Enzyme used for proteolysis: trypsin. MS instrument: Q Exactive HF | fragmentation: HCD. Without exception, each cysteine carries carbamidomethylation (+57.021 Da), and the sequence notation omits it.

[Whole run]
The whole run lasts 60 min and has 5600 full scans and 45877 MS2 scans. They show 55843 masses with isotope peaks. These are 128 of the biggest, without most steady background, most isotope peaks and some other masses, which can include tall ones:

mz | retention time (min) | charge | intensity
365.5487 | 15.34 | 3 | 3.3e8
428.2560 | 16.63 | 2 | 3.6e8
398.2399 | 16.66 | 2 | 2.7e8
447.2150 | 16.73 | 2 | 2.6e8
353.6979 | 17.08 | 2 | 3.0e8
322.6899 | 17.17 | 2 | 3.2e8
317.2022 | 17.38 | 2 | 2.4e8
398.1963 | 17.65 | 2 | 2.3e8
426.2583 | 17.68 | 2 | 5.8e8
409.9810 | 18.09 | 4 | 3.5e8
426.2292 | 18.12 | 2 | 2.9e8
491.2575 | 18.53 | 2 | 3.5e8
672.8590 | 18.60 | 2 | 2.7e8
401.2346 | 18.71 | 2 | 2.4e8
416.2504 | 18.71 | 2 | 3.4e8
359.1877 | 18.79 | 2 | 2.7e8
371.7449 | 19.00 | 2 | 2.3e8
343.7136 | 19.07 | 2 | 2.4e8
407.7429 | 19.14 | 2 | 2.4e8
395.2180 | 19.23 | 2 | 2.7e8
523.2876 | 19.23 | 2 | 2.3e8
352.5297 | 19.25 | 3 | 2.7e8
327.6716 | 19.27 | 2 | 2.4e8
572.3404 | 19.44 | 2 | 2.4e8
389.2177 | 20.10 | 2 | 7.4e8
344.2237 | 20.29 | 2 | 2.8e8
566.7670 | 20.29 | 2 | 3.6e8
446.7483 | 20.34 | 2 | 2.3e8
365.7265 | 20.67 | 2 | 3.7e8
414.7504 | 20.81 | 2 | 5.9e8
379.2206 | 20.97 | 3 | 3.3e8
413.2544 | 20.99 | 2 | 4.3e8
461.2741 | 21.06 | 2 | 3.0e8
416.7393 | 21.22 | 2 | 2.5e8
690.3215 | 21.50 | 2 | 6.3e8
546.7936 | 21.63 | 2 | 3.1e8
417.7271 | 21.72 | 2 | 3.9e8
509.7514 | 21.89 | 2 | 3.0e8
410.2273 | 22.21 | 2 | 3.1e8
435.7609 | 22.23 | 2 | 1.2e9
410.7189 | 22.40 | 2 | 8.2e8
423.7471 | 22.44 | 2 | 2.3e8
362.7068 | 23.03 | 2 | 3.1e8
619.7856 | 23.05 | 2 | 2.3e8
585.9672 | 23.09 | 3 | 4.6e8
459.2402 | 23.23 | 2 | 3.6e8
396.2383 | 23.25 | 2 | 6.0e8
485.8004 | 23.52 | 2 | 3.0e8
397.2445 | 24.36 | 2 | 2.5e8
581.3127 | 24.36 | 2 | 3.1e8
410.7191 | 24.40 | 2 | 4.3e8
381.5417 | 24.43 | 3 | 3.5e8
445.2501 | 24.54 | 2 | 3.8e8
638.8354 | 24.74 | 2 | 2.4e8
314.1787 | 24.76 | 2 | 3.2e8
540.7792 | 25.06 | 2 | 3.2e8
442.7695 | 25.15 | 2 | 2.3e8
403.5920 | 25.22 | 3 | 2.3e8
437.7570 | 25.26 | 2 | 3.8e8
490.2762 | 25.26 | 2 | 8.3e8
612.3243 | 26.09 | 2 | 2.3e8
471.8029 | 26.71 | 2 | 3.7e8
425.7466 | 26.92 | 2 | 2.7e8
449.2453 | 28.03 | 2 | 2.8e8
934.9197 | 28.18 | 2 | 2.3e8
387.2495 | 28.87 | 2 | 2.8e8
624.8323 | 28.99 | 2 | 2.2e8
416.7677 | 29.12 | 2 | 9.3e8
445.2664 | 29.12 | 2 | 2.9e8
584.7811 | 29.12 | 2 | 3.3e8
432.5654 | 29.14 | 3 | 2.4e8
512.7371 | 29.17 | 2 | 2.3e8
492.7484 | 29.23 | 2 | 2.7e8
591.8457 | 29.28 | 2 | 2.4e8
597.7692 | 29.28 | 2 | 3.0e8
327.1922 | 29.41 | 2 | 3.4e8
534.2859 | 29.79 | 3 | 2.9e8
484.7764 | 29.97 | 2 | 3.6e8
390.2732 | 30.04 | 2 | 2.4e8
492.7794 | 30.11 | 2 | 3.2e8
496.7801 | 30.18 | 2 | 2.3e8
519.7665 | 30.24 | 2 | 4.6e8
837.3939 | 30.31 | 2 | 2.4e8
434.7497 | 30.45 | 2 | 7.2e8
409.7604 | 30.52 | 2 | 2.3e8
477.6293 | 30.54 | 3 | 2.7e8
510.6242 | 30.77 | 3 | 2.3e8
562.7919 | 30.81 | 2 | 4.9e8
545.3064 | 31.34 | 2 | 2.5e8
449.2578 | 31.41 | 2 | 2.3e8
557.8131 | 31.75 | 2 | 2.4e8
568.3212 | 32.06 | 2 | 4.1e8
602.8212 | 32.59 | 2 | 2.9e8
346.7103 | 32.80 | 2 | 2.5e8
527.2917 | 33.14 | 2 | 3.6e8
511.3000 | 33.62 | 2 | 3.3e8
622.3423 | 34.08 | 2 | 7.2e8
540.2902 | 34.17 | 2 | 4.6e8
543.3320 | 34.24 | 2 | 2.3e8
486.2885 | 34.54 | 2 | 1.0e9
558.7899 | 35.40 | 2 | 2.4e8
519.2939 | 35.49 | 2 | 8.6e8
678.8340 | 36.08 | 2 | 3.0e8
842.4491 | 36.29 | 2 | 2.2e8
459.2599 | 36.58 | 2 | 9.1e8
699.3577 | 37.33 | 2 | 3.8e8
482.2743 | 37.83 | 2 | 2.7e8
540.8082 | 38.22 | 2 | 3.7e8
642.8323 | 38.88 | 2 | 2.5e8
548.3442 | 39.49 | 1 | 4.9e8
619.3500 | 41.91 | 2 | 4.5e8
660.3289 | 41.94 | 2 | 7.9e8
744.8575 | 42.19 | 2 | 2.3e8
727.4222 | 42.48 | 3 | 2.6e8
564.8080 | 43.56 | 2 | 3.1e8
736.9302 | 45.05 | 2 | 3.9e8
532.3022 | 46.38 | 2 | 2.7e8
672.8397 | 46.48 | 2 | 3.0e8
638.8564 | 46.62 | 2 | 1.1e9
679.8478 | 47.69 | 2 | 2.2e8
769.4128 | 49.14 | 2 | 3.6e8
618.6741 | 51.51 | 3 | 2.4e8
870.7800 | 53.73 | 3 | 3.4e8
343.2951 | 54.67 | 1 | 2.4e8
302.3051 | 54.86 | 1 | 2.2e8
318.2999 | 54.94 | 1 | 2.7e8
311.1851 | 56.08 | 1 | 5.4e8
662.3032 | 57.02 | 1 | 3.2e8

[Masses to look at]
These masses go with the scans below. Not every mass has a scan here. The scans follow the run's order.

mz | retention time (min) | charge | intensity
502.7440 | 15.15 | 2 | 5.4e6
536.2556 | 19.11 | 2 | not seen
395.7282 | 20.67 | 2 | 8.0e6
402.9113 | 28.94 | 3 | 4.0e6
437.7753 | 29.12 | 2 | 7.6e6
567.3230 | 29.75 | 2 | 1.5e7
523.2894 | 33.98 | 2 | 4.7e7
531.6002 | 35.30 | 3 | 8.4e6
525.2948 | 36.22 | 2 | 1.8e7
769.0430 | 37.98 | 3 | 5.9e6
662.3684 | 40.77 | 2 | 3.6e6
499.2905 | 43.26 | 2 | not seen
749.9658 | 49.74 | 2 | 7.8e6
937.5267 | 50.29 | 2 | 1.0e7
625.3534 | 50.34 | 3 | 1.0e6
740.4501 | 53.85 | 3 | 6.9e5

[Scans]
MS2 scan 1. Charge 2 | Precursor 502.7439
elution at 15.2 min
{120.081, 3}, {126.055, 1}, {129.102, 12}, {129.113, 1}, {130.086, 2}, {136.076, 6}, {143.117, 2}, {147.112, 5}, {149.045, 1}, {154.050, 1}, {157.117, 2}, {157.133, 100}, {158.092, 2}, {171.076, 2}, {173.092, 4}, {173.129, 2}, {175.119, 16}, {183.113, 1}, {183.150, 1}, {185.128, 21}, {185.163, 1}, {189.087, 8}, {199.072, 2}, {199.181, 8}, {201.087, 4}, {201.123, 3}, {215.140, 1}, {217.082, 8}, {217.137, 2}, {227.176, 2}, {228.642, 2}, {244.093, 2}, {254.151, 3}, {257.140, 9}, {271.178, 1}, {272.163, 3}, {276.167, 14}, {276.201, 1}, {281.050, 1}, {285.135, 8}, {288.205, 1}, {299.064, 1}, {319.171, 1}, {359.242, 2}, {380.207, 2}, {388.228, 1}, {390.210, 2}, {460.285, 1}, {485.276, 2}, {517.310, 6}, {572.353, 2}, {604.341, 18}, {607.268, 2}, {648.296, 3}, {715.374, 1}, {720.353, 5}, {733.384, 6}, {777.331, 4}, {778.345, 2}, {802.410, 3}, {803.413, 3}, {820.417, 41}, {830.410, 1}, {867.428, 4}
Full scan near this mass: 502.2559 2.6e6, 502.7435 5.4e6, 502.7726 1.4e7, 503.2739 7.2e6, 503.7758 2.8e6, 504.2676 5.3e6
Peak labels:
m/z 175.12: y1
m/z 276.17: y2
m/z 607.27: y5
m/z 720.35: y6
m/z 867.43: y7
m/z 285.14: b2
m/z 158.09: y1-NH3
m/z 380.21: b3-H2O
m/z 257.14: a2
m/z 120.08: F immonium
m/z 129.11: R immonium
Peptide call: HFLSEDTR
Posterior probability: 99%
Likely co-fragmented peptide: AISESGTAIR (2+), giving b2 185.13, b3 272.16, y2 288.21, y3 359.24, y4 460.29, y5 517.31, y6 604.34, y7 733.38, y8 820.42

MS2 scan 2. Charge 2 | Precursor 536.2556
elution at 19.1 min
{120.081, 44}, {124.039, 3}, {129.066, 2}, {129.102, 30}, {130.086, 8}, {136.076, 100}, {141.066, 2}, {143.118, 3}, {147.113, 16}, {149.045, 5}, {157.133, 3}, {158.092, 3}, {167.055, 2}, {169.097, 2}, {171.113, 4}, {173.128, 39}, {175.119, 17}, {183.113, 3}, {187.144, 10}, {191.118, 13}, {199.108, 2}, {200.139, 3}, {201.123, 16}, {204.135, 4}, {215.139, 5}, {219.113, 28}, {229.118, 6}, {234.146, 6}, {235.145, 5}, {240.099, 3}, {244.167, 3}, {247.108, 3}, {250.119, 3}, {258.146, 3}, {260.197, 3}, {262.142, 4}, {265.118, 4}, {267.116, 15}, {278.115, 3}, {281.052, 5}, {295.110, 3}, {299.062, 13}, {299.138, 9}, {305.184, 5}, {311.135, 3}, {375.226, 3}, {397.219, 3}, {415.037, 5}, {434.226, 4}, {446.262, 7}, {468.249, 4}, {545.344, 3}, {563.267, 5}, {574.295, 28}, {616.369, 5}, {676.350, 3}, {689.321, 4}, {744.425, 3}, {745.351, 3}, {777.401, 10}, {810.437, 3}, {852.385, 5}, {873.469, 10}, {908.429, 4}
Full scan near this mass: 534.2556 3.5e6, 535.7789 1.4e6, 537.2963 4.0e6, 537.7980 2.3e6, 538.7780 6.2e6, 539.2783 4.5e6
Peak labels:
m/z 147.11: y1
m/z 234.15: y2
m/z 434.23: y4
m/z 563.27: y5
m/z 676.35: y6
m/z 777.40: y7
m/z 908.43: y8
m/z 295.11: b2
m/z 129.10: y1-H2O
m/z 130.09: y1-NH3
m/z 267.12: a2
m/z 136.08: Y immonium
Peptide call: YMTIEAESK
Posterior probability: 98%

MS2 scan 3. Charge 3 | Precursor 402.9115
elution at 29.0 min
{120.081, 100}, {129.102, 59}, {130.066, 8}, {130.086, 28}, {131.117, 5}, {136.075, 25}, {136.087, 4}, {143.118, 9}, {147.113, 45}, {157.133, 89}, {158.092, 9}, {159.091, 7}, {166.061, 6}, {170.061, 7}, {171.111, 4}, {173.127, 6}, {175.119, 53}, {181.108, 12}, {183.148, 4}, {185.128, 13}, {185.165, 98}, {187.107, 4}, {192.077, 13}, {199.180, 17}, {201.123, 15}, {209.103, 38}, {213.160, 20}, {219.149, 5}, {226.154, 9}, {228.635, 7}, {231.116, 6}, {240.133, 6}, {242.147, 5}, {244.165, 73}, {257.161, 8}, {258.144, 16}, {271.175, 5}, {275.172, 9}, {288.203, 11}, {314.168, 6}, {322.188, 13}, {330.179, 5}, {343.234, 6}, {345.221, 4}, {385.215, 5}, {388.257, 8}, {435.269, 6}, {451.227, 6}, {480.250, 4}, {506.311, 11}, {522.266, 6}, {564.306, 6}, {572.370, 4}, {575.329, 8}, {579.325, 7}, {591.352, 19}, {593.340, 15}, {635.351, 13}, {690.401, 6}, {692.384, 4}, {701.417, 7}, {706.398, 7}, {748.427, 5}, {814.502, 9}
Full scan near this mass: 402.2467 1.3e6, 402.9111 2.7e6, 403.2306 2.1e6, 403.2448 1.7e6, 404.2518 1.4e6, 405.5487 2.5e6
Peak labels:
m/z 147.11: y1
m/z 275.17: y2
m/z 388.26: y3
m/z 572.37: y5
m/z 701.42: y6
m/z 814.50: y7
m/z 185.13: b2
m/z 506.31: b5
m/z 635.35: b6
m/z 706.40: b7
m/z 129.10: y1-H2O
m/z 130.09: y1-NH3
m/z 257.16: y2-H2O
m/z 258.14: y2-NH3
m/z 157.13: a2
m/z 314.17: internal-LEA
m/z 322.19: internal-IAH
m/z 435.27: internal-IAHL
m/z 451.23: internal-AHLE
Peptide call: AIAHLEALLQK
Posterior probability: 99%

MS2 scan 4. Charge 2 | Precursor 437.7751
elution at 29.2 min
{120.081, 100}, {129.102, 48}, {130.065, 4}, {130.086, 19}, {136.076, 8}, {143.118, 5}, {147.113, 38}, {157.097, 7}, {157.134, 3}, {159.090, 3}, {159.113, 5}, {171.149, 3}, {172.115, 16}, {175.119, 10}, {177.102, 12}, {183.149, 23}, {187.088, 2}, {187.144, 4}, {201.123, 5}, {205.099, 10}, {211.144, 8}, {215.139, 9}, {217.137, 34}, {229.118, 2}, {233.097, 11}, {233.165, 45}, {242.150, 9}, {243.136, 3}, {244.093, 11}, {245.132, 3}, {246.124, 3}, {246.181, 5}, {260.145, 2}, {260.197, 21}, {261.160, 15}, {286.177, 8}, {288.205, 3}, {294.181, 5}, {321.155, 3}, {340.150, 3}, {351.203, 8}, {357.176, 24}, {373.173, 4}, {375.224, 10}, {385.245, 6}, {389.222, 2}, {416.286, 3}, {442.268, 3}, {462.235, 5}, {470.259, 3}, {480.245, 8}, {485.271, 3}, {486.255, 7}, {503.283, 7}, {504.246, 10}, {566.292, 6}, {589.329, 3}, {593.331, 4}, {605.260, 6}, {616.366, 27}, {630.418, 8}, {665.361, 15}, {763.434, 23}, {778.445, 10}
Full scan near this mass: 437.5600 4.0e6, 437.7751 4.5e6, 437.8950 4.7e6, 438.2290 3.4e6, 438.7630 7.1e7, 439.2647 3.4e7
Peak labels:
m/z 147.11: y1
m/z 246.18: y2
m/z 416.29: y4
m/z 630.42: y6
m/z 245.13: b2
m/z 129.10: y1-H2O
m/z 130.09: y1-NH3
m/z 217.14: a2
Peptide call: MITIAVVK
Posterior probability: 45%

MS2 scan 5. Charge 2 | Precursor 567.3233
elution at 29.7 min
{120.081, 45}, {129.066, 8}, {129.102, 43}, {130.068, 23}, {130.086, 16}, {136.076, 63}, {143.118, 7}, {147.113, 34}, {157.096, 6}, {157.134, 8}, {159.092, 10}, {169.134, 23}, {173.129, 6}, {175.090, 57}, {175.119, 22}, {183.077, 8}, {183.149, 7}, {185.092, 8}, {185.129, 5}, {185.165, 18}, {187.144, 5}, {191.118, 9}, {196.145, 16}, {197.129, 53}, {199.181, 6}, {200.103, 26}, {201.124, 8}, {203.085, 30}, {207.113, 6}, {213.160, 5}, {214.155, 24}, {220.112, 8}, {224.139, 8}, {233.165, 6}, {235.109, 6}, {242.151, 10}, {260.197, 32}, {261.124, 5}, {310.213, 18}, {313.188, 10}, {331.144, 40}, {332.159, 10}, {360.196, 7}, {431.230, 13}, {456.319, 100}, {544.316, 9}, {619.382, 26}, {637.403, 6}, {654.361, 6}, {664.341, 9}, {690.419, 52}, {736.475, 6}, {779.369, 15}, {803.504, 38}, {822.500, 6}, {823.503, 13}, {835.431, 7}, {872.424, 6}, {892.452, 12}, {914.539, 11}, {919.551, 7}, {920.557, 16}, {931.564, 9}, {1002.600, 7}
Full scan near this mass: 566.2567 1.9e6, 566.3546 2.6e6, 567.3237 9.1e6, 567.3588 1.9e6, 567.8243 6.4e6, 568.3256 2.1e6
Peak labels:
m/z 147.11: y1
m/z 260.20: y2
m/z 456.32: y4
m/z 619.38: y5
m/z 690.42: y6
m/z 803.50: y7
m/z 931.56: y8
m/z 1002.60: y9
m/z 203.09: b2
m/z 331.14: b3
m/z 129.10: y1-H2O
m/z 130.09: y1-NH3
m/z 914.54: y8-NH3
m/z 175.09: a2
m/z 157.13: internal-IA-CO
m/z 169.13: internal-PV-CO
m/z 185.13: internal-IA
m/z 185.17: internal-VI-CO
m/z 197.13: internal-PV
m/z 200.10: internal-AQ
m/z 207.11: internal-AY-CO
m/z 213.16: internal-VI
m/z 214.16: internal-QI-CO
m/z 235.11: internal-AY
m/z 242.15: internal-QI
m/z 261.12: internal-YP
m/z 310.21: internal-PVI
m/z 313.19: internal-AQI
m/z 332.16: internal-AYP
m/z 431.23: internal-AYPV
m/z 136.08: Y immonium
Peptide call: MAQIAYPVIK
Posterior probability: 99%

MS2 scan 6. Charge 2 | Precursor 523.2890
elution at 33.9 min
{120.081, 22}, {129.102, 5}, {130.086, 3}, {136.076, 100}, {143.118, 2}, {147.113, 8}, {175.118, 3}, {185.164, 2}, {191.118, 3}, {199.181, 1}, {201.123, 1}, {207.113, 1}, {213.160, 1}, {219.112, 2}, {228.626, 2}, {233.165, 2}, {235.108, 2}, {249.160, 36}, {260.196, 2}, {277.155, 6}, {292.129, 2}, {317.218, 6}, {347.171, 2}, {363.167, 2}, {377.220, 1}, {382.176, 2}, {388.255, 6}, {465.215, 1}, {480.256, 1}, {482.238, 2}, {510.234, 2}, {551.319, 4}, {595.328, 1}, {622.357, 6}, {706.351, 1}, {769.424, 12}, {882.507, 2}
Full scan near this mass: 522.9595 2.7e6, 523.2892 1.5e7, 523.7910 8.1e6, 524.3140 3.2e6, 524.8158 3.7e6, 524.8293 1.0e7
Peak labels:
m/z 147.11: y1
m/z 260.20: y2
m/z 317.22: y3
m/z 388.26: y4
m/z 551.32: y5
m/z 622.36: y6
m/z 769.42: y7
m/z 882.51: y8
m/z 277.16: b2
m/z 129.10: y1-H2O
m/z 130.09: y1-NH3
m/z 249.16: a2
m/z 191.12: internal-FA-CO
m/z 207.11: internal-AY-CO
m/z 219.11: internal-FA
m/z 235.11: internal-AY
m/z 292.13: internal-YAG
m/z 363.17: internal-AYAG
m/z 382.18: internal-FAY
m/z 120.08: F immonium
m/z 136.08: Y immonium
Peptide call: YLFAYAGIK
Posterior probability: 99%

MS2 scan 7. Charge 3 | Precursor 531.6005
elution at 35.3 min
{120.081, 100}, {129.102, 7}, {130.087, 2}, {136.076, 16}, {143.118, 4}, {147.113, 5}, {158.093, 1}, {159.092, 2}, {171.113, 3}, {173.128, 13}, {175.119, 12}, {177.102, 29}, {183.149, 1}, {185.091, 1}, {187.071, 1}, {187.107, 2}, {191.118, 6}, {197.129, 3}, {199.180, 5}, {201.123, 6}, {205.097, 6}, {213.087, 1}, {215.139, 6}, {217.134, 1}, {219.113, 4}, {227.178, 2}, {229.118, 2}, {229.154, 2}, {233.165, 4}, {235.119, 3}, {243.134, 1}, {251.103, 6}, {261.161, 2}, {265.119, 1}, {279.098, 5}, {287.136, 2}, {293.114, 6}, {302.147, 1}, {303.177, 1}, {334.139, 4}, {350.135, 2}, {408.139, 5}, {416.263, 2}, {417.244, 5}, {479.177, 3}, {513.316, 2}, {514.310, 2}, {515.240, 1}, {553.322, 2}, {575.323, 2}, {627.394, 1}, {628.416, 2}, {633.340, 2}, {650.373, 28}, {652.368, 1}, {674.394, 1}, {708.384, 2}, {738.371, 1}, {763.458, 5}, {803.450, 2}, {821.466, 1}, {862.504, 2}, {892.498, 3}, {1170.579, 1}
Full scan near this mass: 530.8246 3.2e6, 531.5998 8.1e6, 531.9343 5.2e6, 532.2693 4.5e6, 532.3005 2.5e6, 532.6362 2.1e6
Peak labels:
m/z 175.12: y1
m/z 303.18: y2
m/z 416.26: y3
m/z 553.32: y4
m/z 650.37: y5
m/z 763.46: y6
m/z 892.50: y7
m/z 1170.58: y9
m/z 205.10: b2
m/z 158.09: y1-NH3
m/z 177.10: a2
m/z 187.07: internal-AD
m/z 191.12: internal-FA-CO
m/z 215.14: internal-EI-CO
m/z 219.11: internal-FA
m/z 235.12: internal-PH
m/z 243.13: internal-EI
m/z 251.10: internal-DY-CO
m/z 265.12: internal-YE-CO
m/z 279.10: internal-DY
m/z 293.11: internal-YE
m/z 334.14: internal-FAD
m/z 350.14: internal-ADY
m/z 408.14: internal-DYE
m/z 479.18: internal-ADYE
m/z 120.08: F immonium
m/z 136.08: Y immonium
Peptide call: GFFADYEIPHLQR
Posterior probability: 99%

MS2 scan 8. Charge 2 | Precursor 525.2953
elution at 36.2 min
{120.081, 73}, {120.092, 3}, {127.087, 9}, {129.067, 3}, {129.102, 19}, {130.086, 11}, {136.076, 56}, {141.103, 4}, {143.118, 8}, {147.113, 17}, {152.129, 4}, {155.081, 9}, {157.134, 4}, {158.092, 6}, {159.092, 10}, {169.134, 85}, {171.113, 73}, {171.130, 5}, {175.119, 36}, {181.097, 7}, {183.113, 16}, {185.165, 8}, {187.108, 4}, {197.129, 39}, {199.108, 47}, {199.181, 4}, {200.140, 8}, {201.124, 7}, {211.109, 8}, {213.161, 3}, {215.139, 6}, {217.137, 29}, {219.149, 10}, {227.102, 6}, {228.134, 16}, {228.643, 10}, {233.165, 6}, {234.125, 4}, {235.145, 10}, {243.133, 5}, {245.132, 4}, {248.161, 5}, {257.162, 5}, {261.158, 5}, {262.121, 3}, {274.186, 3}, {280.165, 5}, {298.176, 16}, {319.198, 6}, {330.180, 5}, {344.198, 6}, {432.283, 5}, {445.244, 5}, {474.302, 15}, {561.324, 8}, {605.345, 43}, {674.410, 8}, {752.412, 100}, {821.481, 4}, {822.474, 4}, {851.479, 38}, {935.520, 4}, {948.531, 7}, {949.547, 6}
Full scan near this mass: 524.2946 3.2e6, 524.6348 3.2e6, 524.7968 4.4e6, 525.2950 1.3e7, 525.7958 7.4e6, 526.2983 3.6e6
Peak labels:
m/z 175.12: y1
m/z 274.19: y2
m/z 474.30: y4
m/z 605.35: y5
m/z 752.41: y6
m/z 851.48: y7
m/z 948.53: y8
m/z 199.11: b2
m/z 298.18: b3
m/z 445.24: b4
m/z 158.09: y1-NH3
m/z 257.16: y2-NH3
m/z 181.10: b2-H2O
m/z 280.17: b3-H2O
m/z 171.11: a2
m/z 169.13: internal-PV-CO
m/z 183.11: internal-SL-H2O
m/z 185.17: internal-LV-CO
m/z 197.13: internal-PV
m/z 201.12: internal-SL
m/z 213.16: internal-LV
m/z 344.20: internal-PVF
m/z 120.08: F immonium
Peptide call: TPVFMSLVR
Posterior probability: 99%
Likely co-fragmented peptide: INFIELATK (2+), giving y1 147.11, b2 228.13, y2 248.16, y3 319.20, y4 432.28, y5 561.32, y6 674.41, y7 821.48, y8 935.52

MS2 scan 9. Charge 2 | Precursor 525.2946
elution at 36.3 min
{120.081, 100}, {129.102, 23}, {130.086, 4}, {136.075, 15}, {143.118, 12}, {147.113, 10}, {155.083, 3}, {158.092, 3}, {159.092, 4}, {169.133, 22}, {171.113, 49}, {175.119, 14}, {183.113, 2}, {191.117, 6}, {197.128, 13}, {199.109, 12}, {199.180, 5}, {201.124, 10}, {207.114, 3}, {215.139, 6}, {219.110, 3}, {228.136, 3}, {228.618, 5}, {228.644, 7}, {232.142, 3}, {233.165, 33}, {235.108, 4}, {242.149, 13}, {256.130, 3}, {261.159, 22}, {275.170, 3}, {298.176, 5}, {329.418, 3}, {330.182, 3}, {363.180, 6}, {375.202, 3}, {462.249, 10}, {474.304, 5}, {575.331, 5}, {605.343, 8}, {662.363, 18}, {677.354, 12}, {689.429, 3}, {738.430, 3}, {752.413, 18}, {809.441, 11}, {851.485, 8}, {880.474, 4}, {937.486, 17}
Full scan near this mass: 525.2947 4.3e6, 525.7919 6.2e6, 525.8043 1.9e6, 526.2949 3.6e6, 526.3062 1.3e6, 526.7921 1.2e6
Same precursor as scan 8 and at about the same time. The peaks in common include scan 8's b2, b3, y1, y4, y5, y6 and y7.
Peak labels:
m/z 175.12: y1
m/z 474.30: y4
m/z 605.34: y5
m/z 752.41: y6
m/z 851.49: y7
m/z 199.11: b2
m/z 298.18: b3
m/z 158.09: y1-NH3
m/z 171.11: a2
m/z 120.08: F immonium
Peptide call: TPVFMSLVR
Posterior probability: 99%

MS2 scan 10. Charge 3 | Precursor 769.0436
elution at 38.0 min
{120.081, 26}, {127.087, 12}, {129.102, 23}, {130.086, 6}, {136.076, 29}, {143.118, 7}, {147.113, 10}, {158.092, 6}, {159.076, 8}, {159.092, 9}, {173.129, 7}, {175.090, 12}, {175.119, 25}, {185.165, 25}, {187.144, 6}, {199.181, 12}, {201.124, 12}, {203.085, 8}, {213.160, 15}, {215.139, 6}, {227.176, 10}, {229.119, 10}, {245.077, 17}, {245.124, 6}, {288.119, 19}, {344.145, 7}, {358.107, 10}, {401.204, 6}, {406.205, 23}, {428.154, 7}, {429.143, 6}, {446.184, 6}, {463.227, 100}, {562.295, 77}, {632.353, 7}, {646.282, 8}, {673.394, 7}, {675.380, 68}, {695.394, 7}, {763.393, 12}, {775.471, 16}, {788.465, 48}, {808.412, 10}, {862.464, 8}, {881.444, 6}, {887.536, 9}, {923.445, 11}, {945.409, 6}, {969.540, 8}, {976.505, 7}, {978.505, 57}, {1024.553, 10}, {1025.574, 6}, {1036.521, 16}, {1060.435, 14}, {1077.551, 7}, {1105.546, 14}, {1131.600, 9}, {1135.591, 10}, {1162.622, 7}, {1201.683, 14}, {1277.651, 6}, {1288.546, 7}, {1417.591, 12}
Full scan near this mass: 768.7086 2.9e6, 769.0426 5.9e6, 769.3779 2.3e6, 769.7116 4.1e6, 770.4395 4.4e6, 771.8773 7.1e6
Peak labels:
m/z 175.12: y1
m/z 406.21: y4
m/z 463.23: y5
m/z 562.30: y6
m/z 675.38: y7
m/z 788.47: y8
m/z 887.54: y9
m/z 1131.60: y11
m/z 203.09: b2
m/z 646.28: b7
m/z 945.41: b10
m/z 1060.44: b11
m/z 1288.55: b13
m/z 1417.59: b14
m/z 158.09: y1-NH3
m/z 245.12: y2-NH3
m/z 175.09: a2
m/z 185.17: internal-VI-CO
m/z 199.18: internal-IL-CO
m/z 201.12: internal-DI-CO
m/z 213.16: internal-VI
m/z 227.18: internal-IL
m/z 229.12: internal-DI
m/z 245.08: internal-DE
m/z 344.15: internal-DID
Peptide call: AMSDAGLNNADIDEVILVGGSSR as its M+1 isotope
Posterior probability: 99%

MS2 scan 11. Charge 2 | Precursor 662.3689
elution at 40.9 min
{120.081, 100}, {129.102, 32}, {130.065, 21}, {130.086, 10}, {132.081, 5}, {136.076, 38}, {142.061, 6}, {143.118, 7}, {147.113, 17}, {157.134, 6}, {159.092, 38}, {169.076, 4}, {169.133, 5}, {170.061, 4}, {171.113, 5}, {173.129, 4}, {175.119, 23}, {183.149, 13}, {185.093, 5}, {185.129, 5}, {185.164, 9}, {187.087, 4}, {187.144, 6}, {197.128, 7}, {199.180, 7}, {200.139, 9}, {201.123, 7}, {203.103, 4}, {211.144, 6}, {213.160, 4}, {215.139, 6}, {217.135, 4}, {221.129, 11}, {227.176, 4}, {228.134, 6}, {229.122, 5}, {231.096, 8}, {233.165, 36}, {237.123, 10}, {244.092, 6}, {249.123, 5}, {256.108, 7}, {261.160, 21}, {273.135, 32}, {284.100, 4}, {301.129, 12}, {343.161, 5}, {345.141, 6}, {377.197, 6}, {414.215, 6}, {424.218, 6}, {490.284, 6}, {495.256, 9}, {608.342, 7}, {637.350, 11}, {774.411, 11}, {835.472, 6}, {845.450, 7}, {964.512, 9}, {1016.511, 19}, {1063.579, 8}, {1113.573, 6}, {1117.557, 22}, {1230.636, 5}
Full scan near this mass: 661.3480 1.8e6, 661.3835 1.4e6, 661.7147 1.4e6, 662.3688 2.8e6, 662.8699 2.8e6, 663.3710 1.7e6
Peak labels:
m/z 147.11: y1
m/z 424.22: y3
m/z 495.26: y4
m/z 608.34: y5
m/z 835.47: y7
m/z 964.51: y8
m/z 1063.58: y9
m/z 261.16: b2
m/z 129.10: y1-H2O
m/z 130.09: y1-NH3
m/z 233.17: a2
m/z 343.16: internal-VEN
m/z 120.08: F immonium
m/z 136.08: Y immonium
Peptide call: FLVENILANYK
Posterior probability: 99%
Likely co-fragmented peptide: NWLTENLTGNAHFLAMR (3+), giving y1 175.12, b2 301.13, y3 377.20, b3 414.22, y4 490.28, y5 637.35, y6 774.41, y7 845.45, y9 1016.51, y10 1117.56, y11 1230.64

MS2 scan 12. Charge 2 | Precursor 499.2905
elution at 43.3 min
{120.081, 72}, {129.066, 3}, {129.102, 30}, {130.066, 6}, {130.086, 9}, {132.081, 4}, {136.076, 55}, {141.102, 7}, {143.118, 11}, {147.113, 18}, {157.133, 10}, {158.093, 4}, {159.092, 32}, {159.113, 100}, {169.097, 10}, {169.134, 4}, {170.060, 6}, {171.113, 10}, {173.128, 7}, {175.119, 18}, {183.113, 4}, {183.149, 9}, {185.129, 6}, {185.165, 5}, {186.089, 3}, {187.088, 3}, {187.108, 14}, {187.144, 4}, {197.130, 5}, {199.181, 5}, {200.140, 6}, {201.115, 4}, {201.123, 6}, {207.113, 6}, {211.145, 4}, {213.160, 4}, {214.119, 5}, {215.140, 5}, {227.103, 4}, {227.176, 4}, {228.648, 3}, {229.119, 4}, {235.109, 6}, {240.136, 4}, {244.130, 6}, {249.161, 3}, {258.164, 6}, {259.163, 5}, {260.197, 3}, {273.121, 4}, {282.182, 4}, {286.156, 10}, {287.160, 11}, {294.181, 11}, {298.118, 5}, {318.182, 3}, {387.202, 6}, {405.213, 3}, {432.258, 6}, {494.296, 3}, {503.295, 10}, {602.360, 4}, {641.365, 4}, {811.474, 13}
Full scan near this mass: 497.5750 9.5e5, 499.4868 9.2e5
Peak labels:
m/z 147.11: y1
m/z 294.18: y2
m/z 494.30: y4
m/z 641.37: y5
m/z 811.47: y7
m/z 187.11: b2
m/z 244.13: b3
m/z 129.10: y1-H2O
m/z 130.09: y1-NH3
m/z 169.10: b2-H2O
m/z 159.11: a2
m/z 318.18: internal-GLF
m/z 405.21: internal-GLFS
m/z 120.08: F immonium
Peptide call: SVGLFSIFK
Posterior probability: 99%

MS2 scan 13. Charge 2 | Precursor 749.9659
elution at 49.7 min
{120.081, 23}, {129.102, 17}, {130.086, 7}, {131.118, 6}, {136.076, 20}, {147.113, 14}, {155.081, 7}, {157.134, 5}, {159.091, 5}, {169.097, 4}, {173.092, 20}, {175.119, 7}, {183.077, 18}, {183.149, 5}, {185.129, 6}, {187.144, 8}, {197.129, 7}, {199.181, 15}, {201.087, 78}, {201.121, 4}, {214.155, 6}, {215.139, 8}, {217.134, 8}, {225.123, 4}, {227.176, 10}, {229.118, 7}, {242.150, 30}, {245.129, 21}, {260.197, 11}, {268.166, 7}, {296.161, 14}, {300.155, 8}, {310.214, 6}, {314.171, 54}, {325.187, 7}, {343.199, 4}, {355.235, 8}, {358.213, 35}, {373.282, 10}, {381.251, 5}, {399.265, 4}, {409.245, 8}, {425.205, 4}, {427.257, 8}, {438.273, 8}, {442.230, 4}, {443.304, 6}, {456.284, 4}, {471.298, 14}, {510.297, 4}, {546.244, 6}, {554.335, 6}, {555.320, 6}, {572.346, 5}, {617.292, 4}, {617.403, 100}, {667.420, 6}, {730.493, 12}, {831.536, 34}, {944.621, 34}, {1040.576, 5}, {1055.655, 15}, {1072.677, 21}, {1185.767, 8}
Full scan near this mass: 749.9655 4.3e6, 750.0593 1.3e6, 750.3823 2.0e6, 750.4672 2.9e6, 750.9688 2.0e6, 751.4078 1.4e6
Peak labels:
m/z 147.11: y1
m/z 260.20: y2
m/z 373.28: y3
m/z 617.40: y5
m/z 730.49: y6
m/z 831.54: y7
m/z 944.62: y8
m/z 1072.68: y9
m/z 1185.77: y10
m/z 201.09: b2
m/z 314.17: b3
m/z 427.26: b4
m/z 555.32: b5
m/z 129.10: y1-H2O
m/z 130.09: y1-NH3
m/z 1055.66: y9-NH3
m/z 183.08: b2-H2O
m/z 296.16: b3-H2O
m/z 409.25: b4-H2O
m/z 173.09: a2
m/z 157.13: internal-AL-CO
m/z 185.13: internal-AL
m/z 187.14: internal-IT-CO
m/z 197.13: internal-IT-H2O
m/z 199.18: internal-LL-CO
m/z 214.16: internal-LQ-CO
m/z 215.14: internal-IT
m/z 217.13: internal-PF-CO
m/z 227.18: internal-LL
m/z 242.15: internal-LQ
m/z 245.13: internal-PF
m/z 325.19: internal-QIT-H2O
m/z 343.20: internal-QIT
m/z 355.24: internal-LLQ
m/z 358.21: internal-IPF
m/z 456.28: internal-LQIT
m/z 471.30: internal-IPFL
m/z 120.08: F immonium
Peptide call: EALLQITIPFLLK
Posterior probability: 99%

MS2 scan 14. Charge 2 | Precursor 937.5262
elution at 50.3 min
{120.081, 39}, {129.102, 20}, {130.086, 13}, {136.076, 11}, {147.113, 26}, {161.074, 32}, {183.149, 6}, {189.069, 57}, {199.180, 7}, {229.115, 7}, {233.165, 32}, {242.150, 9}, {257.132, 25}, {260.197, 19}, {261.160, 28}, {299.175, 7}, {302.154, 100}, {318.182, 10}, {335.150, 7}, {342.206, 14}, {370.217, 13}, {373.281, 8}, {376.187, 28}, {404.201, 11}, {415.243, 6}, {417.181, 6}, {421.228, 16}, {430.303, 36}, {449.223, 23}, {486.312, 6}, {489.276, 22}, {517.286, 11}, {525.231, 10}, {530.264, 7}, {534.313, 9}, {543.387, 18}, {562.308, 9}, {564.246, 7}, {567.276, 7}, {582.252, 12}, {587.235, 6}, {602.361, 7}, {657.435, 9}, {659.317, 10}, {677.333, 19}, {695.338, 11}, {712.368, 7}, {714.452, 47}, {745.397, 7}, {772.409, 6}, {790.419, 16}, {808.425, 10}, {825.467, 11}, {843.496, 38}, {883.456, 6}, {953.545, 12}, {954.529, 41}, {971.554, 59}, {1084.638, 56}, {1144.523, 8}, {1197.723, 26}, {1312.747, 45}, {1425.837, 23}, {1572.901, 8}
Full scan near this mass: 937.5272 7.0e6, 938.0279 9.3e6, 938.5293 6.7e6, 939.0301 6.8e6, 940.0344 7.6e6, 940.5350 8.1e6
Peak labels:
m/z 147.11: y1
m/z 260.20: y2
m/z 373.28: y3
m/z 430.30: y4
m/z 543.39: y5
m/z 657.44: y6
m/z 714.45: y7
m/z 843.50: y8
m/z 971.55: y9
m/z 1084.64: y10
m/z 1197.72: y11
m/z 1312.75: y12
m/z 1425.84: y13
m/z 1572.90: y14
m/z 189.07: b2
m/z 302.15: b3
m/z 449.22: b4
m/z 562.31: b5
m/z 677.33: b6
m/z 790.42: b7
m/z 129.10: y1-H2O
m/z 130.09: y1-NH3
m/z 953.55: y9-H2O
m/z 954.53: y9-NH3
m/z 534.31: y10-NH3^2
m/z 659.32: b6-H2O
m/z 772.41: b7-H2O
m/z 161.07: a2
m/z 421.23: a4
m/z 233.17: internal-LF-CO
m/z 242.15: internal-IQ
m/z 261.16: internal-LF
m/z 342.21: internal-LDL
m/z 376.19: internal-FLD
m/z 120.08: F immonium
Peptide call: GMLFLDLIQEGNLGLIK
Posterior probability: 99%

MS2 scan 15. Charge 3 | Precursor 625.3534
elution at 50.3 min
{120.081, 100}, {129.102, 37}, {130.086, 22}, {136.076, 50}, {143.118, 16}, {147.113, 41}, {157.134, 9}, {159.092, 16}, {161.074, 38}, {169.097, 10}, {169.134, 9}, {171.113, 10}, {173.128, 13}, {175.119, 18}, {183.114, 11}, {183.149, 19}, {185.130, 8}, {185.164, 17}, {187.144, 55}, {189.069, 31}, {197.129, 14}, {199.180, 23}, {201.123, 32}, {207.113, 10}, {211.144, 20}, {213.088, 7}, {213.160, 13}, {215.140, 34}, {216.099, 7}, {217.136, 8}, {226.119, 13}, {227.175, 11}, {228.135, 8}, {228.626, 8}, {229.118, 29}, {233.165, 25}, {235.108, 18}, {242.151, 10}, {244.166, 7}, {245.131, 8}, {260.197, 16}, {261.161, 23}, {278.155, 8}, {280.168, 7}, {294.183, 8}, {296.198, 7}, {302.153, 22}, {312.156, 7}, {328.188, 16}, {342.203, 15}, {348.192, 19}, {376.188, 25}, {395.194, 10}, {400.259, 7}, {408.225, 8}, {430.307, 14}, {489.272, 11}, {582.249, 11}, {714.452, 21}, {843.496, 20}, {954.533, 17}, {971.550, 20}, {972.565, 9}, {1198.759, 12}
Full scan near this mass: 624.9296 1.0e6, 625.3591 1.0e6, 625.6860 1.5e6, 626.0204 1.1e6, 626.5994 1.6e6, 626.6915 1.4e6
The same neutral mass as scan 14, at another charge and at about the same time. The peaks in common include scan 14's b2, b3, y1, y2, y4, y7, y8 and y9.
Peak labels:
m/z 147.11: y1
m/z 260.20: y2
m/z 187.14: y3^2
m/z 430.31: y4
m/z 714.45: y7
m/z 843.50: y8
m/z 971.55: y9
m/z 189.07: b2
m/z 302.15: b3
m/z 129.10: y1-H2O
m/z 130.09: y1-NH3
m/z 954.53: y9-NH3
m/z 161.07: a2
m/z 342.20: internal-LDL
m/z 376.19: internal-FLD
m/z 489.27: internal-LFLD
m/z 120.08: F immonium
Peptide call: GMLFLDLIQEGNLGLIK
Posterior probability: 99%

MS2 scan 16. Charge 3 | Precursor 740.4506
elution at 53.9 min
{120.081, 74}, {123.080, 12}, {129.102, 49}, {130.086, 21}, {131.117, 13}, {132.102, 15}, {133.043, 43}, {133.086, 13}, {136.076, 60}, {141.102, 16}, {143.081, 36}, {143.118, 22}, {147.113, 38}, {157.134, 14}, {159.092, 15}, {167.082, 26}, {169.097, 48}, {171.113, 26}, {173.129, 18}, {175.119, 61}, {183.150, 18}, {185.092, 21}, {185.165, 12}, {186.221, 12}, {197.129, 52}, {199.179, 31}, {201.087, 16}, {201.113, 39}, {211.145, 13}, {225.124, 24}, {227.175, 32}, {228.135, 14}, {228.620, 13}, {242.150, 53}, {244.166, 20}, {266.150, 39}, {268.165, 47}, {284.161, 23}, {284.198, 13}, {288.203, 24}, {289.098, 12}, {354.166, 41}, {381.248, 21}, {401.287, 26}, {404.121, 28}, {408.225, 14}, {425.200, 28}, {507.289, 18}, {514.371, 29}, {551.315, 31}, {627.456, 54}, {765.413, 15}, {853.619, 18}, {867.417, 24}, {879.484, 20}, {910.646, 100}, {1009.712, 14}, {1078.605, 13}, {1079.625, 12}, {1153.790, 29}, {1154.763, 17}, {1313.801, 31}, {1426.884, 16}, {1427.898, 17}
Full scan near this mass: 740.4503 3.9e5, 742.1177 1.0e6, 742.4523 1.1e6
Peak labels:
m/z 175.12: y1
m/z 288.20: y2
m/z 401.29: y3
m/z 514.37: y4
m/z 627.46: y5
m/z 853.62: y7
m/z 910.65: y8
m/z 1009.71: y9
m/z 1313.80: y12
m/z 1426.88: y13
m/z 143.08: b2
m/z 242.15: b3
m/z 408.23: b5-H2O
m/z 507.29: b6-H2O
m/z 266.15: internal-VPS-H2O
m/z 268.17: internal-AVP
m/z 284.16: internal-VPS
m/z 284.20: internal-AVL
m/z 381.25: internal-PAVL
m/z 551.32: internal-PSVPAV
m/z 133.04: C(cam) immonium
m/z 1427.90: y13 iso1
Peptide call: AAVPSVPAVLCGSVGLLLLLLR as its M+1 isotope
Posterior probability: 99%

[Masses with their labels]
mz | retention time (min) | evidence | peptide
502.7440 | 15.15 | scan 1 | HFLSEDTR
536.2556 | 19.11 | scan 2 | YMTIEAESK
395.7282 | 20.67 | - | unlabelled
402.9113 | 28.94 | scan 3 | AIAHLEALLQK
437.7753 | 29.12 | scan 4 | MITIAVVK (only a guess)
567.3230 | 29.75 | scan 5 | MAQIAYPVIK
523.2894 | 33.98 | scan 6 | YLFAYAGIK
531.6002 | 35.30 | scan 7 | GFFADYEIPHLQR
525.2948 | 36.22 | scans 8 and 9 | TPVFMSLVR
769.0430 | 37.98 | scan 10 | AMSDAGLNNADIDEVILVGGSSR as its M+1 isotope
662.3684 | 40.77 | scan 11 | FLVENILANYK
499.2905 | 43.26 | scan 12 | SVGLFSIFK
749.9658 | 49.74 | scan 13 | EALLQITIPFLLK
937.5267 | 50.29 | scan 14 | GMLFLDLIQEGNLGLIK
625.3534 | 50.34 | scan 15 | GMLFLDLIQEGNLGLIK
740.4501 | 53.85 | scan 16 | AAVPSVPAVLCGSVGLLLLLLR as its M+1 isotope